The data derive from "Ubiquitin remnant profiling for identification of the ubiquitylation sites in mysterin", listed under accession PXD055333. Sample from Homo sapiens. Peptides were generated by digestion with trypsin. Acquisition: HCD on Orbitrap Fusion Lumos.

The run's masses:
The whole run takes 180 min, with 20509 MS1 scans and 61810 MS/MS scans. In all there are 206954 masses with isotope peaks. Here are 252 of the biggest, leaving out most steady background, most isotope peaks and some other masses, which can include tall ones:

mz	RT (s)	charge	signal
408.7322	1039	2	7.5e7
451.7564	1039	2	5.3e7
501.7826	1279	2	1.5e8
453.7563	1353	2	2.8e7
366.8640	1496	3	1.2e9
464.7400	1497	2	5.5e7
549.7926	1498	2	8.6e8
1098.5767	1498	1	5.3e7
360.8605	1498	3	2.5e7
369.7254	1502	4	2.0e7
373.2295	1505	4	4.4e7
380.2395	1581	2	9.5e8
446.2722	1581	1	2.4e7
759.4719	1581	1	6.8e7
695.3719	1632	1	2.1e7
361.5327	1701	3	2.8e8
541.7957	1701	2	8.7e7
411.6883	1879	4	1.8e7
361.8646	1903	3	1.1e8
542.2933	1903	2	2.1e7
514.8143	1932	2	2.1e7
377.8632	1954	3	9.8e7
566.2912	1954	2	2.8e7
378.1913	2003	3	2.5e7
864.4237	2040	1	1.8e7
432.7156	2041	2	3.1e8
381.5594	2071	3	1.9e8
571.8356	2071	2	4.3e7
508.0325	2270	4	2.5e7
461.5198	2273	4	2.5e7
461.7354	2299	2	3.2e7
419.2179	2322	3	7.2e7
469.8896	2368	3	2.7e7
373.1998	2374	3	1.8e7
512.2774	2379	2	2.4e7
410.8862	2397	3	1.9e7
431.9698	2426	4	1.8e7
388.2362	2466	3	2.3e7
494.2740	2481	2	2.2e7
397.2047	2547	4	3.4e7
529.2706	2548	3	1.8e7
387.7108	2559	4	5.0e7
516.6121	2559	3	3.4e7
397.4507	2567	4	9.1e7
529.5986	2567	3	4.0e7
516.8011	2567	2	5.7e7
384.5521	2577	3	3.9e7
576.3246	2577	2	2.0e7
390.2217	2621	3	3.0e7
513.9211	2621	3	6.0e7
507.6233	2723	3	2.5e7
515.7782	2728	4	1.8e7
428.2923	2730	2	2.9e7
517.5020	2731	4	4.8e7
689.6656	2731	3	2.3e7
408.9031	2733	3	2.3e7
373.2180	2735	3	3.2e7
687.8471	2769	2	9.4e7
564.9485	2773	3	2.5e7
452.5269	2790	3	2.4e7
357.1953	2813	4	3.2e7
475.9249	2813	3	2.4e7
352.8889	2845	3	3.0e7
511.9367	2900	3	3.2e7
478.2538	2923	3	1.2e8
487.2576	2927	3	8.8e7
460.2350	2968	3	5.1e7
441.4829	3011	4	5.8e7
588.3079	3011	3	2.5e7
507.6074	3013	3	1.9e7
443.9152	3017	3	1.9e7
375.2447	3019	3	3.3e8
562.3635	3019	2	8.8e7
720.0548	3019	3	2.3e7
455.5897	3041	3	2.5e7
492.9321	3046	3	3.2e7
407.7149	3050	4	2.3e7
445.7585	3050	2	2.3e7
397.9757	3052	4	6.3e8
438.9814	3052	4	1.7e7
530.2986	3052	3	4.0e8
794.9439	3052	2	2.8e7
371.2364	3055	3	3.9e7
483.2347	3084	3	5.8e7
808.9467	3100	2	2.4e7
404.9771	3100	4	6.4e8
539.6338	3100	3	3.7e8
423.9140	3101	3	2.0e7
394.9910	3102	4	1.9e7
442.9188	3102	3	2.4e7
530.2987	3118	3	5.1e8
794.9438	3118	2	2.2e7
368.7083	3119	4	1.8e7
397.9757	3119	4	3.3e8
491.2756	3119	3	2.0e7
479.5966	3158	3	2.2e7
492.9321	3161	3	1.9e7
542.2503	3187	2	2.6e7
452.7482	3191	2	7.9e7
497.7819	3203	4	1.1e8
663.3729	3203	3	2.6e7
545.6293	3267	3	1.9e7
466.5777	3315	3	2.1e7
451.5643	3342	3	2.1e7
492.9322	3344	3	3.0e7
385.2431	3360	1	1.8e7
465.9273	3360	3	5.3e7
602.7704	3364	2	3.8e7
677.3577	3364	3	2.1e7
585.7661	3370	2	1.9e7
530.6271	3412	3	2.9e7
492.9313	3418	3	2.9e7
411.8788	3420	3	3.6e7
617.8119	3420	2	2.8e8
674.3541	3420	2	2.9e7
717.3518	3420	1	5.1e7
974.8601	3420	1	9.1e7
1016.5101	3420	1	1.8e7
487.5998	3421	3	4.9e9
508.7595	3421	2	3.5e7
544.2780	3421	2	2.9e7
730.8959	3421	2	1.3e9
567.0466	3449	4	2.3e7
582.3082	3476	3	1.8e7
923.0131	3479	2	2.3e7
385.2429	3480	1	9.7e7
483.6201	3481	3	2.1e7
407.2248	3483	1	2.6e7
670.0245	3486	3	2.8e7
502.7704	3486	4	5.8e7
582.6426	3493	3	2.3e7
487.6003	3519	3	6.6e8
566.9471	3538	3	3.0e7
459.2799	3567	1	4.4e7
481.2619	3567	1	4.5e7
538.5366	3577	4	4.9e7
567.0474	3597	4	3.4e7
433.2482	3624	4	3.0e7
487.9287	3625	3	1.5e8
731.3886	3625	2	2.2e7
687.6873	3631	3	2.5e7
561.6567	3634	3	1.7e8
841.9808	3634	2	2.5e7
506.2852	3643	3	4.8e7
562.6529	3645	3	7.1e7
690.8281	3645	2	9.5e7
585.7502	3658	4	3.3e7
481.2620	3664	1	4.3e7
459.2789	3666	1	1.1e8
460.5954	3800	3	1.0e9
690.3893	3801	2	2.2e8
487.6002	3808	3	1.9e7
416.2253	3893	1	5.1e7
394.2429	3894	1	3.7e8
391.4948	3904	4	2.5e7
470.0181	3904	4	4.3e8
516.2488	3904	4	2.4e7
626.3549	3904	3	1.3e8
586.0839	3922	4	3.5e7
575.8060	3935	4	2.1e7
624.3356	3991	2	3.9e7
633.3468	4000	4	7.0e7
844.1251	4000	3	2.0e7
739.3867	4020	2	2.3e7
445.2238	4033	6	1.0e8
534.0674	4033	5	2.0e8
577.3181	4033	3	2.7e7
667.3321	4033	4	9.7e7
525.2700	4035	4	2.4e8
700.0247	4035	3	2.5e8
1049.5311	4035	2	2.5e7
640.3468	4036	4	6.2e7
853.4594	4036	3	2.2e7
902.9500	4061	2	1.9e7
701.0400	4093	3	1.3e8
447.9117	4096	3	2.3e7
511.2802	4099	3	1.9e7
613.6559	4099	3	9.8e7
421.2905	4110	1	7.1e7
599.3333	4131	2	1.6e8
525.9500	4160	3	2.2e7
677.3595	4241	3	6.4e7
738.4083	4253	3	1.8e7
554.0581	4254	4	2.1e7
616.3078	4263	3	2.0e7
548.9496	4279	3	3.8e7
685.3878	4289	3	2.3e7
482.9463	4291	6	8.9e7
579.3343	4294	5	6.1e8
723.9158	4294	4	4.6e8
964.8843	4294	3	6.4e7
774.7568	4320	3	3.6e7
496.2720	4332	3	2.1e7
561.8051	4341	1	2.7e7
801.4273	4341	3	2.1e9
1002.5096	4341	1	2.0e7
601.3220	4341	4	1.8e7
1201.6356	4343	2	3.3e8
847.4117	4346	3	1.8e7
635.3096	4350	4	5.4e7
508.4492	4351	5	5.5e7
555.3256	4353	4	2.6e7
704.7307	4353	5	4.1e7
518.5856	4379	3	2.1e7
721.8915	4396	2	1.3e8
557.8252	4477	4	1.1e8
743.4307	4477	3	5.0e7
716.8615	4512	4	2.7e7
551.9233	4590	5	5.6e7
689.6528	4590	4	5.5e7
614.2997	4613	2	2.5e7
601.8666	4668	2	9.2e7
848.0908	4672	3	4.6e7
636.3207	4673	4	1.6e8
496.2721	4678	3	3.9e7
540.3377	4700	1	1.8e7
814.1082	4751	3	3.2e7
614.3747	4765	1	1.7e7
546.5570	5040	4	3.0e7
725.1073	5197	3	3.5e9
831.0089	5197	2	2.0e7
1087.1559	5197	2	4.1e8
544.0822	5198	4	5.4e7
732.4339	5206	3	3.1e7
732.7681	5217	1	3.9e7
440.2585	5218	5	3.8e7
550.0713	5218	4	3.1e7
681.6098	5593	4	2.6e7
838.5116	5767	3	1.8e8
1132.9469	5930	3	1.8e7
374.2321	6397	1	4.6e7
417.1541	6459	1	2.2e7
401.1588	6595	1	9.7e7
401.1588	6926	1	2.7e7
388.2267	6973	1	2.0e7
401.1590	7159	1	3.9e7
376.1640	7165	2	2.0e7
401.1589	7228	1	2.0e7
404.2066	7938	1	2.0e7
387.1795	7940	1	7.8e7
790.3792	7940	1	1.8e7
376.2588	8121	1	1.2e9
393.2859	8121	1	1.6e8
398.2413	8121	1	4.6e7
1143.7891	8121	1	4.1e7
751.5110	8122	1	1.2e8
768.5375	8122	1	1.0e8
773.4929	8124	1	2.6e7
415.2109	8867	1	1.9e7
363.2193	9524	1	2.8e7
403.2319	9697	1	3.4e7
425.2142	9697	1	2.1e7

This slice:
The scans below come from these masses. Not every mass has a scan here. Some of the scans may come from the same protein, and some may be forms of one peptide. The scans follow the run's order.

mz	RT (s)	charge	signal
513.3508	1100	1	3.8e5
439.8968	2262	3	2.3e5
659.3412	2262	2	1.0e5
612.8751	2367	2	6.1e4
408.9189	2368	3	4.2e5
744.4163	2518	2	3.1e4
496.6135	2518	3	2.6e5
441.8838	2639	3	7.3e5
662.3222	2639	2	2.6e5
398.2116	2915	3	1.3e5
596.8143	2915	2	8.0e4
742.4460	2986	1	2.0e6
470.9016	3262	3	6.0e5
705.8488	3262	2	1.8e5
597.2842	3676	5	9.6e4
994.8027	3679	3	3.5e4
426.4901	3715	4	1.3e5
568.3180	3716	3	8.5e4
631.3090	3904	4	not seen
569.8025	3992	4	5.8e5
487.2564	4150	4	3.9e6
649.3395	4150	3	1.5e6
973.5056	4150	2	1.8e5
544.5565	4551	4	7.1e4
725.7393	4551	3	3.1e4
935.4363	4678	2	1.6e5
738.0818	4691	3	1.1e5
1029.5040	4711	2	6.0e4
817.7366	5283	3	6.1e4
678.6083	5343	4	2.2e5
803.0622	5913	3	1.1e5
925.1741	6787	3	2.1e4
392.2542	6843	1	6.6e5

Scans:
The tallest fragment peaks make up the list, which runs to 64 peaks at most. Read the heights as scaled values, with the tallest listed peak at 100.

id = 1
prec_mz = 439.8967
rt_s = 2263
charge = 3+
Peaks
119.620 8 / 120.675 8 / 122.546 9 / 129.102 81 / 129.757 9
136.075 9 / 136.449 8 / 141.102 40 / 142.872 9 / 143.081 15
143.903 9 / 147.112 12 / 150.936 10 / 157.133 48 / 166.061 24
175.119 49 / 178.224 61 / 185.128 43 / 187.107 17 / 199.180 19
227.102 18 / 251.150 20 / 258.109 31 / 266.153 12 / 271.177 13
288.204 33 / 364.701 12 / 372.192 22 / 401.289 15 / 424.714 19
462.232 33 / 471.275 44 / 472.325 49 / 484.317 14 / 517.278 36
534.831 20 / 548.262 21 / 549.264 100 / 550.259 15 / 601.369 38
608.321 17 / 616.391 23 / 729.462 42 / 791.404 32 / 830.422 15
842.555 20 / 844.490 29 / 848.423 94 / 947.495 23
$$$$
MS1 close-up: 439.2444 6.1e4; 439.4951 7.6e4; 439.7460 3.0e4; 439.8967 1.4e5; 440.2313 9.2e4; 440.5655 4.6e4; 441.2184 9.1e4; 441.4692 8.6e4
Candidate: LAADVGK(+114.04)SGTER
Assignment confidence: 99%
Labelled peaks: 175.119 y1 | 462.232 y4 | 549.264 y5 | 791.404 y6 | 848.423 y7 | 424.714 y7^2 | 947.495 y8 | 185.128 b2 | 830.422 y7-H2O | 157.133 a2 | 258.109 internal-AAD

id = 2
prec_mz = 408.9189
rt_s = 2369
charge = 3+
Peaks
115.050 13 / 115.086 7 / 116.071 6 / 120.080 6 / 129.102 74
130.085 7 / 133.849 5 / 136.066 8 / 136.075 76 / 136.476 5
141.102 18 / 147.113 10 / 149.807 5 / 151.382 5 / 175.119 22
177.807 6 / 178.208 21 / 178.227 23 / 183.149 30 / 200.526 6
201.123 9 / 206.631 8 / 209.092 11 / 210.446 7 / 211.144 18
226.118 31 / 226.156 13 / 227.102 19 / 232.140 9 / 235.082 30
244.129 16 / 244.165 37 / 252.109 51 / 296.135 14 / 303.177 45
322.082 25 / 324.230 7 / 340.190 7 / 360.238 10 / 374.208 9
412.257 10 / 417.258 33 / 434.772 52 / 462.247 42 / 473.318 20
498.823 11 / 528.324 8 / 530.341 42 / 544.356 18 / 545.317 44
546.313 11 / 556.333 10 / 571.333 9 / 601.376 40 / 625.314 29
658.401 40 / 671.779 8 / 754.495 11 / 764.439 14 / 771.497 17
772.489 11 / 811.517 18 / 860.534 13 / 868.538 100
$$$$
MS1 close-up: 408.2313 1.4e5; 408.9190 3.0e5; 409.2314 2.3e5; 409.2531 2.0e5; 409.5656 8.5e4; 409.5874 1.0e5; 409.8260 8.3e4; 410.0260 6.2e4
Candidate: IDKPILK(+114.04)AGR
Assignment confidence: 99%
Labelled peaks: 175.119 y1 | 232.140 y2 | 303.177 y3 | 545.317 y4 | 658.401 y5 | 868.538 y7 | 434.772 y7^2 | 498.823 y8^2 | 556.333 y9^2 | 340.190 b3-NH3 | 201.123 a2 | 324.230 internal-PIL

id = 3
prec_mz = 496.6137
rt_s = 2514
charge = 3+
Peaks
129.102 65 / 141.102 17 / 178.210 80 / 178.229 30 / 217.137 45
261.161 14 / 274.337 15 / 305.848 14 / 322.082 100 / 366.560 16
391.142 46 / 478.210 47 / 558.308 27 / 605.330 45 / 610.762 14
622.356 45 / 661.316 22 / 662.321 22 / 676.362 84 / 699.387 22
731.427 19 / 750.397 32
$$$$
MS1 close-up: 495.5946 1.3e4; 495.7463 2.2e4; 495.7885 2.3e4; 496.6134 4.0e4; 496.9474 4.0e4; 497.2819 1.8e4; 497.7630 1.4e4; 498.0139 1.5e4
Candidate: MIKPQTLASEK(+114.04)K
Assignment confidence: 85%
Labelled peaks: 605.330 y4 | 676.362 y5 | 558.308 y9^2 | 622.356 y10^2 | 699.387 b6 | 129.102 y1-H2O | 217.137 a2

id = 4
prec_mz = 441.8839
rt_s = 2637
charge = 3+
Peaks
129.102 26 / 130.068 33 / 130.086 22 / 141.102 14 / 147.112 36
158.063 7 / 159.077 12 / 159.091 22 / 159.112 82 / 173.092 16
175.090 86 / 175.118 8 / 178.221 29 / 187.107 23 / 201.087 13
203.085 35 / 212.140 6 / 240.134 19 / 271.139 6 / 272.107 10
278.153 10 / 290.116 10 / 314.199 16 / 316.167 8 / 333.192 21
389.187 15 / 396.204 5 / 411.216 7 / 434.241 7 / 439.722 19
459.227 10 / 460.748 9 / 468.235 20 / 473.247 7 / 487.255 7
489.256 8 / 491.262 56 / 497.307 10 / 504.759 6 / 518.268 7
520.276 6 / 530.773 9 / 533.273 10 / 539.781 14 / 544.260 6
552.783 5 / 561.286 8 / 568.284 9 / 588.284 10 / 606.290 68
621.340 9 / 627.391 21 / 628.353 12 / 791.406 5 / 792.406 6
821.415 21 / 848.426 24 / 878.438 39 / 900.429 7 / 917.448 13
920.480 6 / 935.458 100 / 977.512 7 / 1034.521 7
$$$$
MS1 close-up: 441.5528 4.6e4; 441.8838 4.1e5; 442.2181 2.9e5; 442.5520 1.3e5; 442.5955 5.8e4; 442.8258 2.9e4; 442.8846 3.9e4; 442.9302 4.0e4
Candidate: MASVSK(+114.04)DGTWK
Assignment confidence: 99%
Labelled peaks: 147.112 y1 | 333.192 y2 | 434.241 y3 | 491.262 y4 | 606.290 y5 | 848.426 y6 | 935.458 y7 | 468.235 y7^2 | 1034.521 y8 | 561.286 y9^2 | 203.085 b2 | 290.116 b3 | 389.187 b4 | 129.102 y1-H2O | 130.086 y1-NH3 | 316.167 y2-NH3 | 473.247 y4-H2O | 588.284 y5-H2O | 917.448 y7-H2O | 459.227 y7-H2O^2 | 272.107 b3-H2O | 175.090 a2 | 159.077 internal-AS | 159.112 internal-SV-CO | 187.107 internal-SV | 159.091 imm W

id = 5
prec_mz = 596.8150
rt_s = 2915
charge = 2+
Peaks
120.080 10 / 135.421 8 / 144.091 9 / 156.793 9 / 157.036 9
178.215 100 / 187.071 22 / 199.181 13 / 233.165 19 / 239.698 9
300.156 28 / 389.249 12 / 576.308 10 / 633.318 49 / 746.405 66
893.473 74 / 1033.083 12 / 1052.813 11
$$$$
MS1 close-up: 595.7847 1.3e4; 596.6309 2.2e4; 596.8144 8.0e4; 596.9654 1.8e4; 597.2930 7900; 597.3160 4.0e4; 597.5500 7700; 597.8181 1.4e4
Candidate: GEIFLDEK(+114.04)K
Assignment confidence: 60%
Close rivals: GEIFLDEKK(+114.04) 40%
Labelled peaks for the leading candidate: 389.249 y2 | 633.318 y4 | 746.405 y5 | 893.473 y6 | 187.071 b2 | 300.156 b3 | 120.080 imm F

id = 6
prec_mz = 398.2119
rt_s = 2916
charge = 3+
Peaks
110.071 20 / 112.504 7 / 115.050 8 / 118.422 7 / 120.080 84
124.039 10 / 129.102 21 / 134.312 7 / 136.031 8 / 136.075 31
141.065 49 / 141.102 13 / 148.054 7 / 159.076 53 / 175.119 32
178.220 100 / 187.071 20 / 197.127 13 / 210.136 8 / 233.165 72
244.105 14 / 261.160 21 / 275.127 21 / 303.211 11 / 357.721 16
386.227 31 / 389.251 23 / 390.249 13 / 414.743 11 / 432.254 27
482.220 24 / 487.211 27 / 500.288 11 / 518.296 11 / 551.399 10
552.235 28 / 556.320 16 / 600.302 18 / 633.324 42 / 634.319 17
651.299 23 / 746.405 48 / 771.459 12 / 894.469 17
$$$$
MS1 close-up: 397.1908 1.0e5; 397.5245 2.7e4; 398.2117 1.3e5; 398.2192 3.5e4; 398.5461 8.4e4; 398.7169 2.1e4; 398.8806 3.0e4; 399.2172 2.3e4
Candidate: GEIFLDEK(+114.04)K
Assignment confidence: 95%
Labelled peaks: 389.251 y2 | 518.296 y3 | 633.324 y4 | 746.405 y5 | 187.071 b2 | 129.102 y1-H2O | 500.288 y3-H2O | 159.076 a2 | 487.211 internal-DEK(+114.04) | 600.302 internal-LDEK(+114.04) | 120.080 imm F

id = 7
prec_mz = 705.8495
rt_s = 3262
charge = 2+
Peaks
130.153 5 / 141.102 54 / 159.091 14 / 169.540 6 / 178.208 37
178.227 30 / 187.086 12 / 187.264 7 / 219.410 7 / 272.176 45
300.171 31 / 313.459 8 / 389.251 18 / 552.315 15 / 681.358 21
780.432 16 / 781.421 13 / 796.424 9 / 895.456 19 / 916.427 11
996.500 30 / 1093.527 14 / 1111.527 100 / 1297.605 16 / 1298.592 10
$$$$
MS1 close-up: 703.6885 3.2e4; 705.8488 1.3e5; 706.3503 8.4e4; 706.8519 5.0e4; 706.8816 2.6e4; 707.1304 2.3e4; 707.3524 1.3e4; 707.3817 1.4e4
Candidate: LWDTDVEYK(+114.04)K
Assignment confidence: 85%
Close rivals: LWDTDVEYKK(+114.04) 10%
Labelled peaks for the leading candidate: 389.251 y2 | 552.315 y3 | 681.358 y4 | 780.432 y5 | 895.456 y6 | 996.500 y7 | 1111.527 y8 | 1297.605 y9 | 300.171 b2 | 1093.527 y8-H2O | 272.176 a2 | 159.091 imm W

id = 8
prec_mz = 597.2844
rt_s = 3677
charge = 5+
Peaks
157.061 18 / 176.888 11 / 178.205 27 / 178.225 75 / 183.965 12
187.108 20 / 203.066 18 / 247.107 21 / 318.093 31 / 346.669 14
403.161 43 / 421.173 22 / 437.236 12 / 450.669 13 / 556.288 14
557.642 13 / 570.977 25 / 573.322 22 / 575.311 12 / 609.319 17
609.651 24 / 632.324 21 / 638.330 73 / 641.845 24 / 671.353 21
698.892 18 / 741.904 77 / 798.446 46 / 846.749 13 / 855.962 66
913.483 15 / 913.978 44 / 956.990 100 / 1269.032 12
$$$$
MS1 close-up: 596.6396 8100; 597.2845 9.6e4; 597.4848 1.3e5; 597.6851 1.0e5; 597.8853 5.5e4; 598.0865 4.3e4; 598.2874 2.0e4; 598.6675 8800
Candidate: EYQFC(+57.02)DGAVSDDLSIHSK(+114.04)QIEGNKK
Assignment confidence: 60%
Close rivals: EYQFC(+57.02)DGAVSDDLSIHSKQIEGNKK(+114.04) 15%; EYQFC(+57.02)DGAVSDDLSIHSKQIEGNK(+114.04)K 10%
Labelled peaks for the leading candidate: 575.311 y5 | 573.322 y9^2 | 641.845 y10^2 | 741.904 y12^2 | 798.446 y13^2 | 855.962 y14^2 | 570.977 y14^3 | 913.483 y15^2 | 609.319 y15^3 | 956.990 y16^2 | 638.330 y16^3 | 671.353 y17^3 | 421.173 b3 | 403.161 b3-H2O | 187.108 internal-VS | 203.066 internal-SD | 318.093 internal-SDD | 609.651 y15^3 13C

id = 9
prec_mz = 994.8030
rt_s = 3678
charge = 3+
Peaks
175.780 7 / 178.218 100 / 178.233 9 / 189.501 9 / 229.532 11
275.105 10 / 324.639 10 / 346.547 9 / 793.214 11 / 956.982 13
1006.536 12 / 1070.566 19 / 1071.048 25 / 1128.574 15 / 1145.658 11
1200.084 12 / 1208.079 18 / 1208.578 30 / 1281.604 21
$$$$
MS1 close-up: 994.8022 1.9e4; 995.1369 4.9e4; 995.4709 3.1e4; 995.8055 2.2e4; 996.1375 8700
Candidate: EYQFC(+57.02)DGAVSDDLSIHSK(+114.04)QIEGNKK
Assignment confidence: 25%
Close rivals: EYQFC(+57.02)DGAVSDDLSIHSKQIEGNK(+114.04)K 25%; EYQFC(+57.02)DGAVSDDLSIHSKQIEGNKK(+114.04) 10%
Labelled peaks for the leading candidate: 956.982 y16^2 | 1006.536 y17^2 | 1070.566 y19^2 | 1208.079 y21^2 | 1281.604 y22^2 | 275.105 b2-H2O | 1208.578 y21^2 13C

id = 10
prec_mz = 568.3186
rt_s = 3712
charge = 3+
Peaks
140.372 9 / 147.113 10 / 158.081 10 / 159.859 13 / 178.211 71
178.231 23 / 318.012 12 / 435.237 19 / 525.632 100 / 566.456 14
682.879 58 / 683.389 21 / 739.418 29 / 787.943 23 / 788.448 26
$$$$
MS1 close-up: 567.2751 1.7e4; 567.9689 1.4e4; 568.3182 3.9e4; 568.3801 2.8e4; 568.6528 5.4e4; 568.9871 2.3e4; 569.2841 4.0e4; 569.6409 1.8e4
Candidate: GAPLAK(+114.04)VVFRDPYR
Assignment confidence: 90%
Labelled peaks: 435.237 y3 | 682.879 y10^2 | 739.418 y11^2 | 787.943 y12^2 | 525.632 y12^3 | 683.389 b12^2 | 788.448 y12^2 13C

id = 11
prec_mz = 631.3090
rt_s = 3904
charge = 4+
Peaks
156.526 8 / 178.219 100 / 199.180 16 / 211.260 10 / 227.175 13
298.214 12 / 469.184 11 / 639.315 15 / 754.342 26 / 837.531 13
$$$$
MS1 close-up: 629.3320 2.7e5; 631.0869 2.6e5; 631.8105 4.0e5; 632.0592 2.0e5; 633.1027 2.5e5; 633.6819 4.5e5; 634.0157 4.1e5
Candidate: LLAAALK(+114.04)SHSGNISC(+57.02)MDFSSNGK
Assignment confidence: 60%
Labelled peaks: 639.315 y6 | 754.342 y7 | 227.175 b2 | 298.214 b3 | 199.180 a2

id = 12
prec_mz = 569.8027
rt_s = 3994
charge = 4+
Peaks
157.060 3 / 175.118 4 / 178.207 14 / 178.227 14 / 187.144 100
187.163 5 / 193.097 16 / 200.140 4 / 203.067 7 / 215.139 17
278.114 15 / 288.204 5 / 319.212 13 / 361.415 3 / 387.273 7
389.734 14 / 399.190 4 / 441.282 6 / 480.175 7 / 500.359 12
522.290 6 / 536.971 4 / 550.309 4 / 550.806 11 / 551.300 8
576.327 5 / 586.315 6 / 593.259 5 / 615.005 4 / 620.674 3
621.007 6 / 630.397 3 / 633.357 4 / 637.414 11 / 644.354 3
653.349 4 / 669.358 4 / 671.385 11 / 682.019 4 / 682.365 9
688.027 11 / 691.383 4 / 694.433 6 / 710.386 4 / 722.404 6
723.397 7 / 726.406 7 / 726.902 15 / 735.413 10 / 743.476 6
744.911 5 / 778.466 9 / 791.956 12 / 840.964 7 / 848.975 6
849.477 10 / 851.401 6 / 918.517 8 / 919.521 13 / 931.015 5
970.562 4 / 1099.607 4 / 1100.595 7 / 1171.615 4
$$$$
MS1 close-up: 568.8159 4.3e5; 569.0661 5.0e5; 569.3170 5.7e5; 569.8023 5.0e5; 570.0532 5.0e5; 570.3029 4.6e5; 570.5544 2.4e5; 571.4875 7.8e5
Candidate: unknown

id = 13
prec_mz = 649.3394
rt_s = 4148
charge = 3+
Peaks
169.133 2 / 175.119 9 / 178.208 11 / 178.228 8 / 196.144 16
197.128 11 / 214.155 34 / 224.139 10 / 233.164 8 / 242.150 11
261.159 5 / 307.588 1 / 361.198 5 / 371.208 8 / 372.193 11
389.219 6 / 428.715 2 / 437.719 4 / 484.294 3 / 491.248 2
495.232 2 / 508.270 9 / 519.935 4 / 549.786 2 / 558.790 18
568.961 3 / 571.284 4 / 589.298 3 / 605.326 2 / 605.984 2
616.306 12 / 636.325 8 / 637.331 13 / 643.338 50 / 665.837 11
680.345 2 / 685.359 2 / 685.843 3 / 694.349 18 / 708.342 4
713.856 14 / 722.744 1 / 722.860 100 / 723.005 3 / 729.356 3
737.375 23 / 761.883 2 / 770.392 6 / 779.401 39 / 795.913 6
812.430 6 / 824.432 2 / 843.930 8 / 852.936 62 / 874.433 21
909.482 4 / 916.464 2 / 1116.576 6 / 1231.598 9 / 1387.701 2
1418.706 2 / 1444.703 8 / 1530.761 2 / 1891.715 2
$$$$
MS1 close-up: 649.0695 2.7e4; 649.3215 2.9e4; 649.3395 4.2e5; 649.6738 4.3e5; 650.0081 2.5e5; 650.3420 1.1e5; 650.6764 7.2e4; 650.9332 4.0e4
Candidate: QIFLGGVDK(+114.04)HTQFWR
Assignment confidence: 99%
Labelled peaks: 175.119 y1 | 361.198 y2 | 508.270 y3 | 636.325 y4 | 737.375 y5 | 874.433 y6 | 437.719 y6^2 | 1116.576 y7 | 558.790 y7^2 | 1231.598 y8 | 616.306 y8^2 | 665.837 y9^2 | 1387.701 y10 | 694.349 y10^2 | 1444.703 y11 | 722.860 y11^2 | 779.401 y12^2 | 519.935 y12^3 | 852.936 y13^2 | 568.961 y13^3 | 909.482 y14^2 | 242.150 b2 | 389.219 b3 | 605.326 b10^2 | 428.715 y6-H2O^2 | 549.786 y7-H2O^2 | 685.843 y10-NH3^2 | 713.856 y11-H2O^2 | 770.392 y12-H2O^2 | 843.930 y13-H2O^2 | 224.139 b2-H2O | 371.208 b3-H2O | 372.193 b3-NH3 | 484.294 b4-H2O | 812.430 b8-H2O | 214.155 a2 | 643.338 precursor-H2O^3 | 233.164 internal-IF-CO | 261.159 internal-IF | 495.232 internal-DK(+114.04)H

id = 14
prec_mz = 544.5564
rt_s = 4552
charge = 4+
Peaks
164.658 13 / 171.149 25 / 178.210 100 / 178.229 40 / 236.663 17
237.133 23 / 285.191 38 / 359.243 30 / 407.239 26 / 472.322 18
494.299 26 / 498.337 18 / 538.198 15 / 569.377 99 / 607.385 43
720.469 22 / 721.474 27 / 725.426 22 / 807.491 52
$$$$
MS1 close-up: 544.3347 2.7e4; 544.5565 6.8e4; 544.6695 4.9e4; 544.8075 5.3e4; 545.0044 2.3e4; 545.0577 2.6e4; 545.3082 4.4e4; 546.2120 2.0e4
Candidate: VHGLPNNTK(+114.04)LAEAFPLALR
Assignment confidence: 90%
Labelled peaks: 359.243 y3 | 472.322 y4 | 236.663 y4^2 | 569.377 y5 | 285.191 y5^2 | 237.133 b2 | 407.239 b4

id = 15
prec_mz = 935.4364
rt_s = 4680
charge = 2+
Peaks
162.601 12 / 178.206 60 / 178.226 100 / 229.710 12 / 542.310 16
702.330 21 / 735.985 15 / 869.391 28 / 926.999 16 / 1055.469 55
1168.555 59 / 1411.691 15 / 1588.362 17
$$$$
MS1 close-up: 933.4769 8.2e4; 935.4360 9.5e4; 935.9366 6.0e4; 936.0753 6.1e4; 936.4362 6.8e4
Candidate: DGTWK(+114.04)LWDTDVEYK
Assignment confidence: 60%
Labelled peaks: 869.391 y7 | 1055.469 y8 | 1168.555 y9 | 702.330 b5 | 542.310 internal-WK(+114.04)L

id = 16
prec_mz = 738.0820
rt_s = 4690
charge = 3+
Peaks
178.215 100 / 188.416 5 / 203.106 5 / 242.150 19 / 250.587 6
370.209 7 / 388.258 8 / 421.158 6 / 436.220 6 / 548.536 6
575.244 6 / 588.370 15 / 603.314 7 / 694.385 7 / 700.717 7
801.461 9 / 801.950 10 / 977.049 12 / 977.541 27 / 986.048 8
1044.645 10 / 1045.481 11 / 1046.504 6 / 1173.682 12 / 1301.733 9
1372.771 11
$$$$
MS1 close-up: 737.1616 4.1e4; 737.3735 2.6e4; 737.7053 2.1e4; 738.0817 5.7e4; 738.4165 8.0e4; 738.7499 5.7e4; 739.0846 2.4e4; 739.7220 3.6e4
Candidate: LQQQLTQAQETLK(+114.04)SLGALK
Assignment confidence: 99%
Labelled peaks: 388.258 y4 | 588.370 y6 | 1044.645 y9 | 1173.682 y10 | 1301.733 y11 | 1372.771 y12 | 801.461 y14^2 | 986.048 y17^2 | 242.150 b2 | 370.209 b3 | 977.049 y17-H2O^2 | 977.541 y17-NH3^2 | 694.385 b6-H2O

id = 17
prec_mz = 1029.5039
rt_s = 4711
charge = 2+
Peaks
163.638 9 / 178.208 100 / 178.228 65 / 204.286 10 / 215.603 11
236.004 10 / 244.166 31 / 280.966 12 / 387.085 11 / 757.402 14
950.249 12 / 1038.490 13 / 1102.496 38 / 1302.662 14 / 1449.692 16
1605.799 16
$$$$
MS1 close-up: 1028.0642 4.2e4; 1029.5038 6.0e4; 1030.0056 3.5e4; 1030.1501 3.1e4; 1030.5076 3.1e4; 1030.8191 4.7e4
Candidate: AAYFGVYDTAK(+114.04)GMLPDPK
Assignment confidence: 60%
Labelled peaks: 244.166 y2 | 757.402 y7 | 1449.692 y12 | 1605.799 y14

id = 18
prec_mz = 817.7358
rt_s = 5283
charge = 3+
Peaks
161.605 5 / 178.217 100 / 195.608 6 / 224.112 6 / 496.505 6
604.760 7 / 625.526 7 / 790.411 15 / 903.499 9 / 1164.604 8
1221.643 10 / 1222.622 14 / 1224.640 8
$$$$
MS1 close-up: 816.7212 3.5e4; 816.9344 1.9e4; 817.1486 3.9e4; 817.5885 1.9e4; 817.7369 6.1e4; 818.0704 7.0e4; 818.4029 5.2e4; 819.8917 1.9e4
Candidate: GNDQSVSSVNK(+114.04)GNFLELLEMR
Assignment confidence: 60%
Labelled peaks: 790.411 y6 | 903.499 y7 | 1164.604 y9 | 1221.643 y10

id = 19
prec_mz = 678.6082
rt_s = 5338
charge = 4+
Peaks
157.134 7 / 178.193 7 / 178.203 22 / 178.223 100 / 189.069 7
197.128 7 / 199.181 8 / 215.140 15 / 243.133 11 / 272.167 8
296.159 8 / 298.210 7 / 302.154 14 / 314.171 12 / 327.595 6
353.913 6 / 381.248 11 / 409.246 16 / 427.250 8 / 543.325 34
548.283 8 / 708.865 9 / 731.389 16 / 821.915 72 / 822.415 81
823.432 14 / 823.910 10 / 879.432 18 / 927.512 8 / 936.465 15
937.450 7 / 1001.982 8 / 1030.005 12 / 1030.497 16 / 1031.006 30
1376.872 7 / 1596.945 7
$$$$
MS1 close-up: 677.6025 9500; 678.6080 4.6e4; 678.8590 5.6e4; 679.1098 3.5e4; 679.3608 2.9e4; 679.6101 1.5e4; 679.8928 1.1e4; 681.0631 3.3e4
Candidate: ELAILLGMLDPAEKDEK(+114.04)GMPVTAR
Assignment confidence: 55%
Close rivals: ELAILLGMLDPAEK(+114.04)DEKGMPVTAR 35%
Labelled peaks for the leading candidate: 543.325 y5 | 272.167 y5^2 | 731.389 y7 | 821.915 y14^2 | 548.283 y14^3 | 879.432 y15^2 | 1030.005 y18^2 | 243.133 b2 | 314.171 b3 | 427.250 b4 | 296.159 b3-H2O | 409.246 b4-H2O | 215.140 a2 | 302.154 internal-LGM | 822.415 y14^2 13C

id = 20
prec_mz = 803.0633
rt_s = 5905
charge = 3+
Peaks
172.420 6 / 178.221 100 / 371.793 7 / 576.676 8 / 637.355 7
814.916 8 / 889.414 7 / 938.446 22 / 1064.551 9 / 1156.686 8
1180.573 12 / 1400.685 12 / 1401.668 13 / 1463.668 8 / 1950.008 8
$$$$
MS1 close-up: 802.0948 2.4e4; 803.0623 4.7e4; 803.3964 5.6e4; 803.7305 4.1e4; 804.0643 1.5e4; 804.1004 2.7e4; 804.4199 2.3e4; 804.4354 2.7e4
Candidate: VGSFQLFVEGYK(+114.04)DADYWLR
Assignment confidence: 90%
Labelled peaks: 637.355 y4 | 938.446 y7 | 1180.573 y8 | 1400.685 y10 | 1064.551 b10

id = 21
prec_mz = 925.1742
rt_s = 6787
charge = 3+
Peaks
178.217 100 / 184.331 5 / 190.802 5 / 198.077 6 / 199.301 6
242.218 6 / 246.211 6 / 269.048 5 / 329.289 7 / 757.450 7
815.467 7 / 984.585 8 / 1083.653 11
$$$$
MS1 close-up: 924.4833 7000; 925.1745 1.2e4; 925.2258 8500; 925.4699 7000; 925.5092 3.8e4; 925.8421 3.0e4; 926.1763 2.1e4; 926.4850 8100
Candidate: AFSTPK(+114.04)GQTLPLGFMVNLLALDGLR
Assignment confidence: 60%
Labelled peaks: 757.450 y7 | 984.585 y9 | 1083.653 y10

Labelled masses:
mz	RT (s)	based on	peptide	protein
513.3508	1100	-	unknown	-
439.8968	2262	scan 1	LAADVGK(+114.04)SGTER	SLC25A6
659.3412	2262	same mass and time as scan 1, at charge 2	LAADVGK(+114.04)SGTER	SLC25A6
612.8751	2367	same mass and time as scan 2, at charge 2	IDKPILK(+114.04)AGR	RPL8
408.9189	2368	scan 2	IDKPILK(+114.04)AGR	RPL8
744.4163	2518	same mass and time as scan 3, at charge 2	MIKPQTLASEK(+114.04)K	PRXL2A
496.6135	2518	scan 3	MIKPQTLASEK(+114.04)K	PRXL2A
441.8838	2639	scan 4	MASVSK(+114.04)DGTWK	TBL2
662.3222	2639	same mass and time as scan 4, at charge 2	MASVSK(+114.04)DGTWK	TBL2
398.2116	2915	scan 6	GEIFLDEK(+114.04)K	PRXL2A
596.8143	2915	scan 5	GEIFLDEK(+114.04)K (site uncertain)	PRXL2A
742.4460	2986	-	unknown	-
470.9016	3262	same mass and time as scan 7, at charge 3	LWDTDVEYK(+114.04)K (site uncertain)	TBL2
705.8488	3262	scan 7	LWDTDVEYK(+114.04)K (site uncertain)	TBL2
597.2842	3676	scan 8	EYQFC(+57.02)DGAVSDDLSIHSK(+114.04)QIEGNKK (site uncertain)	ZMYM1
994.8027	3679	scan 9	EYQFC(+57.02)DGAVSDDLSIHSK(+114.04)QIEGNKK (only a guess)	ZMYM1, if the peptide is right
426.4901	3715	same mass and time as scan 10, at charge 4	GAPLAK(+114.04)VVFRDPYR	RPL8
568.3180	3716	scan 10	GAPLAK(+114.04)VVFRDPYR	RPL8
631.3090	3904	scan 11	LLAAALK(+114.04)SHSGNISC(+57.02)MDFSSNGK (uncertain)	TBL2, if the peptide is right
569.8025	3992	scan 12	unknown	-
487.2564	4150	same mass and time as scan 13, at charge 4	QIFLGGVDK(+114.04)HTQFWR	SLC25A6
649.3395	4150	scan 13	QIFLGGVDK(+114.04)HTQFWR	SLC25A6
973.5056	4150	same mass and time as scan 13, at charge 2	QIFLGGVDK(+114.04)HTQFWR	SLC25A6
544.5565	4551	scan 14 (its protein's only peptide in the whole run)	VHGLPNNTK(+114.04)LAEAFPLALR	RNF228 (rests on one peptide)
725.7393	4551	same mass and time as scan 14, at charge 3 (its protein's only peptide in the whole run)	VHGLPNNTK(+114.04)LAEAFPLALR	RNF228 (rests on one peptide)
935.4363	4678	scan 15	DGTWK(+114.04)LWDTDVEYK (uncertain)	TBL2, if the peptide is right
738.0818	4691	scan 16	LQQQLTQAQETLK(+114.04)SLGALK	TBL2
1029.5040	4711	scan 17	AAYFGVYDTAK(+114.04)GMLPDPK (uncertain)	SLC25A6 (or a close relative), if the peptide is right
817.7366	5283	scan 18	GNDQSVSSVNK(+114.04)GNFLELLEMR (uncertain)	ZMYM1, if the peptide is right
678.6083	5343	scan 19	ELAILLGMLDPAEKDEK(+114.04)GMPVTAR (site uncertain)	PRDX6
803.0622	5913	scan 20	VGSFQLFVEGYK(+114.04)DADYWLR	PI4K2A
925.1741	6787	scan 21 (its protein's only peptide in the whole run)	AFSTPK(+114.04)GQTLPLGFMVNLLALDGLR (uncertain)	SAC3D1, if the peptide is right (rests on one peptide)
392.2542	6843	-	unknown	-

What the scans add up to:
- Scans 1 and 13: 2 peptides of ADP/ATP translocase 3 (SLC25A6, P12236). These scans cover residues 97-111 and 141-152 of its 298 residues. Scan 17 may belong here too.
- Scans 2 and 10: 2 peptides of Large ribosomal subunit protein uL2 (RPL8, P62917). These scans cover residues 55-68 and 175-184 of its 257 residues.
- Scans 3, 5 and 6: 2 peptides of Peroxiredoxin-like 2A (PRXL2A, Q9BRX8). These scans cover residues 130-138 and 218-229 of its 229 residues.
- Scans 4, 7 and 16: 3 peptides of Transducin beta-like protein 2 (TBL2, Q9Y4P3). These scans cover residues 294-314 and 428-446 of its 447 residues. Scans 11 and 15 may belong here too.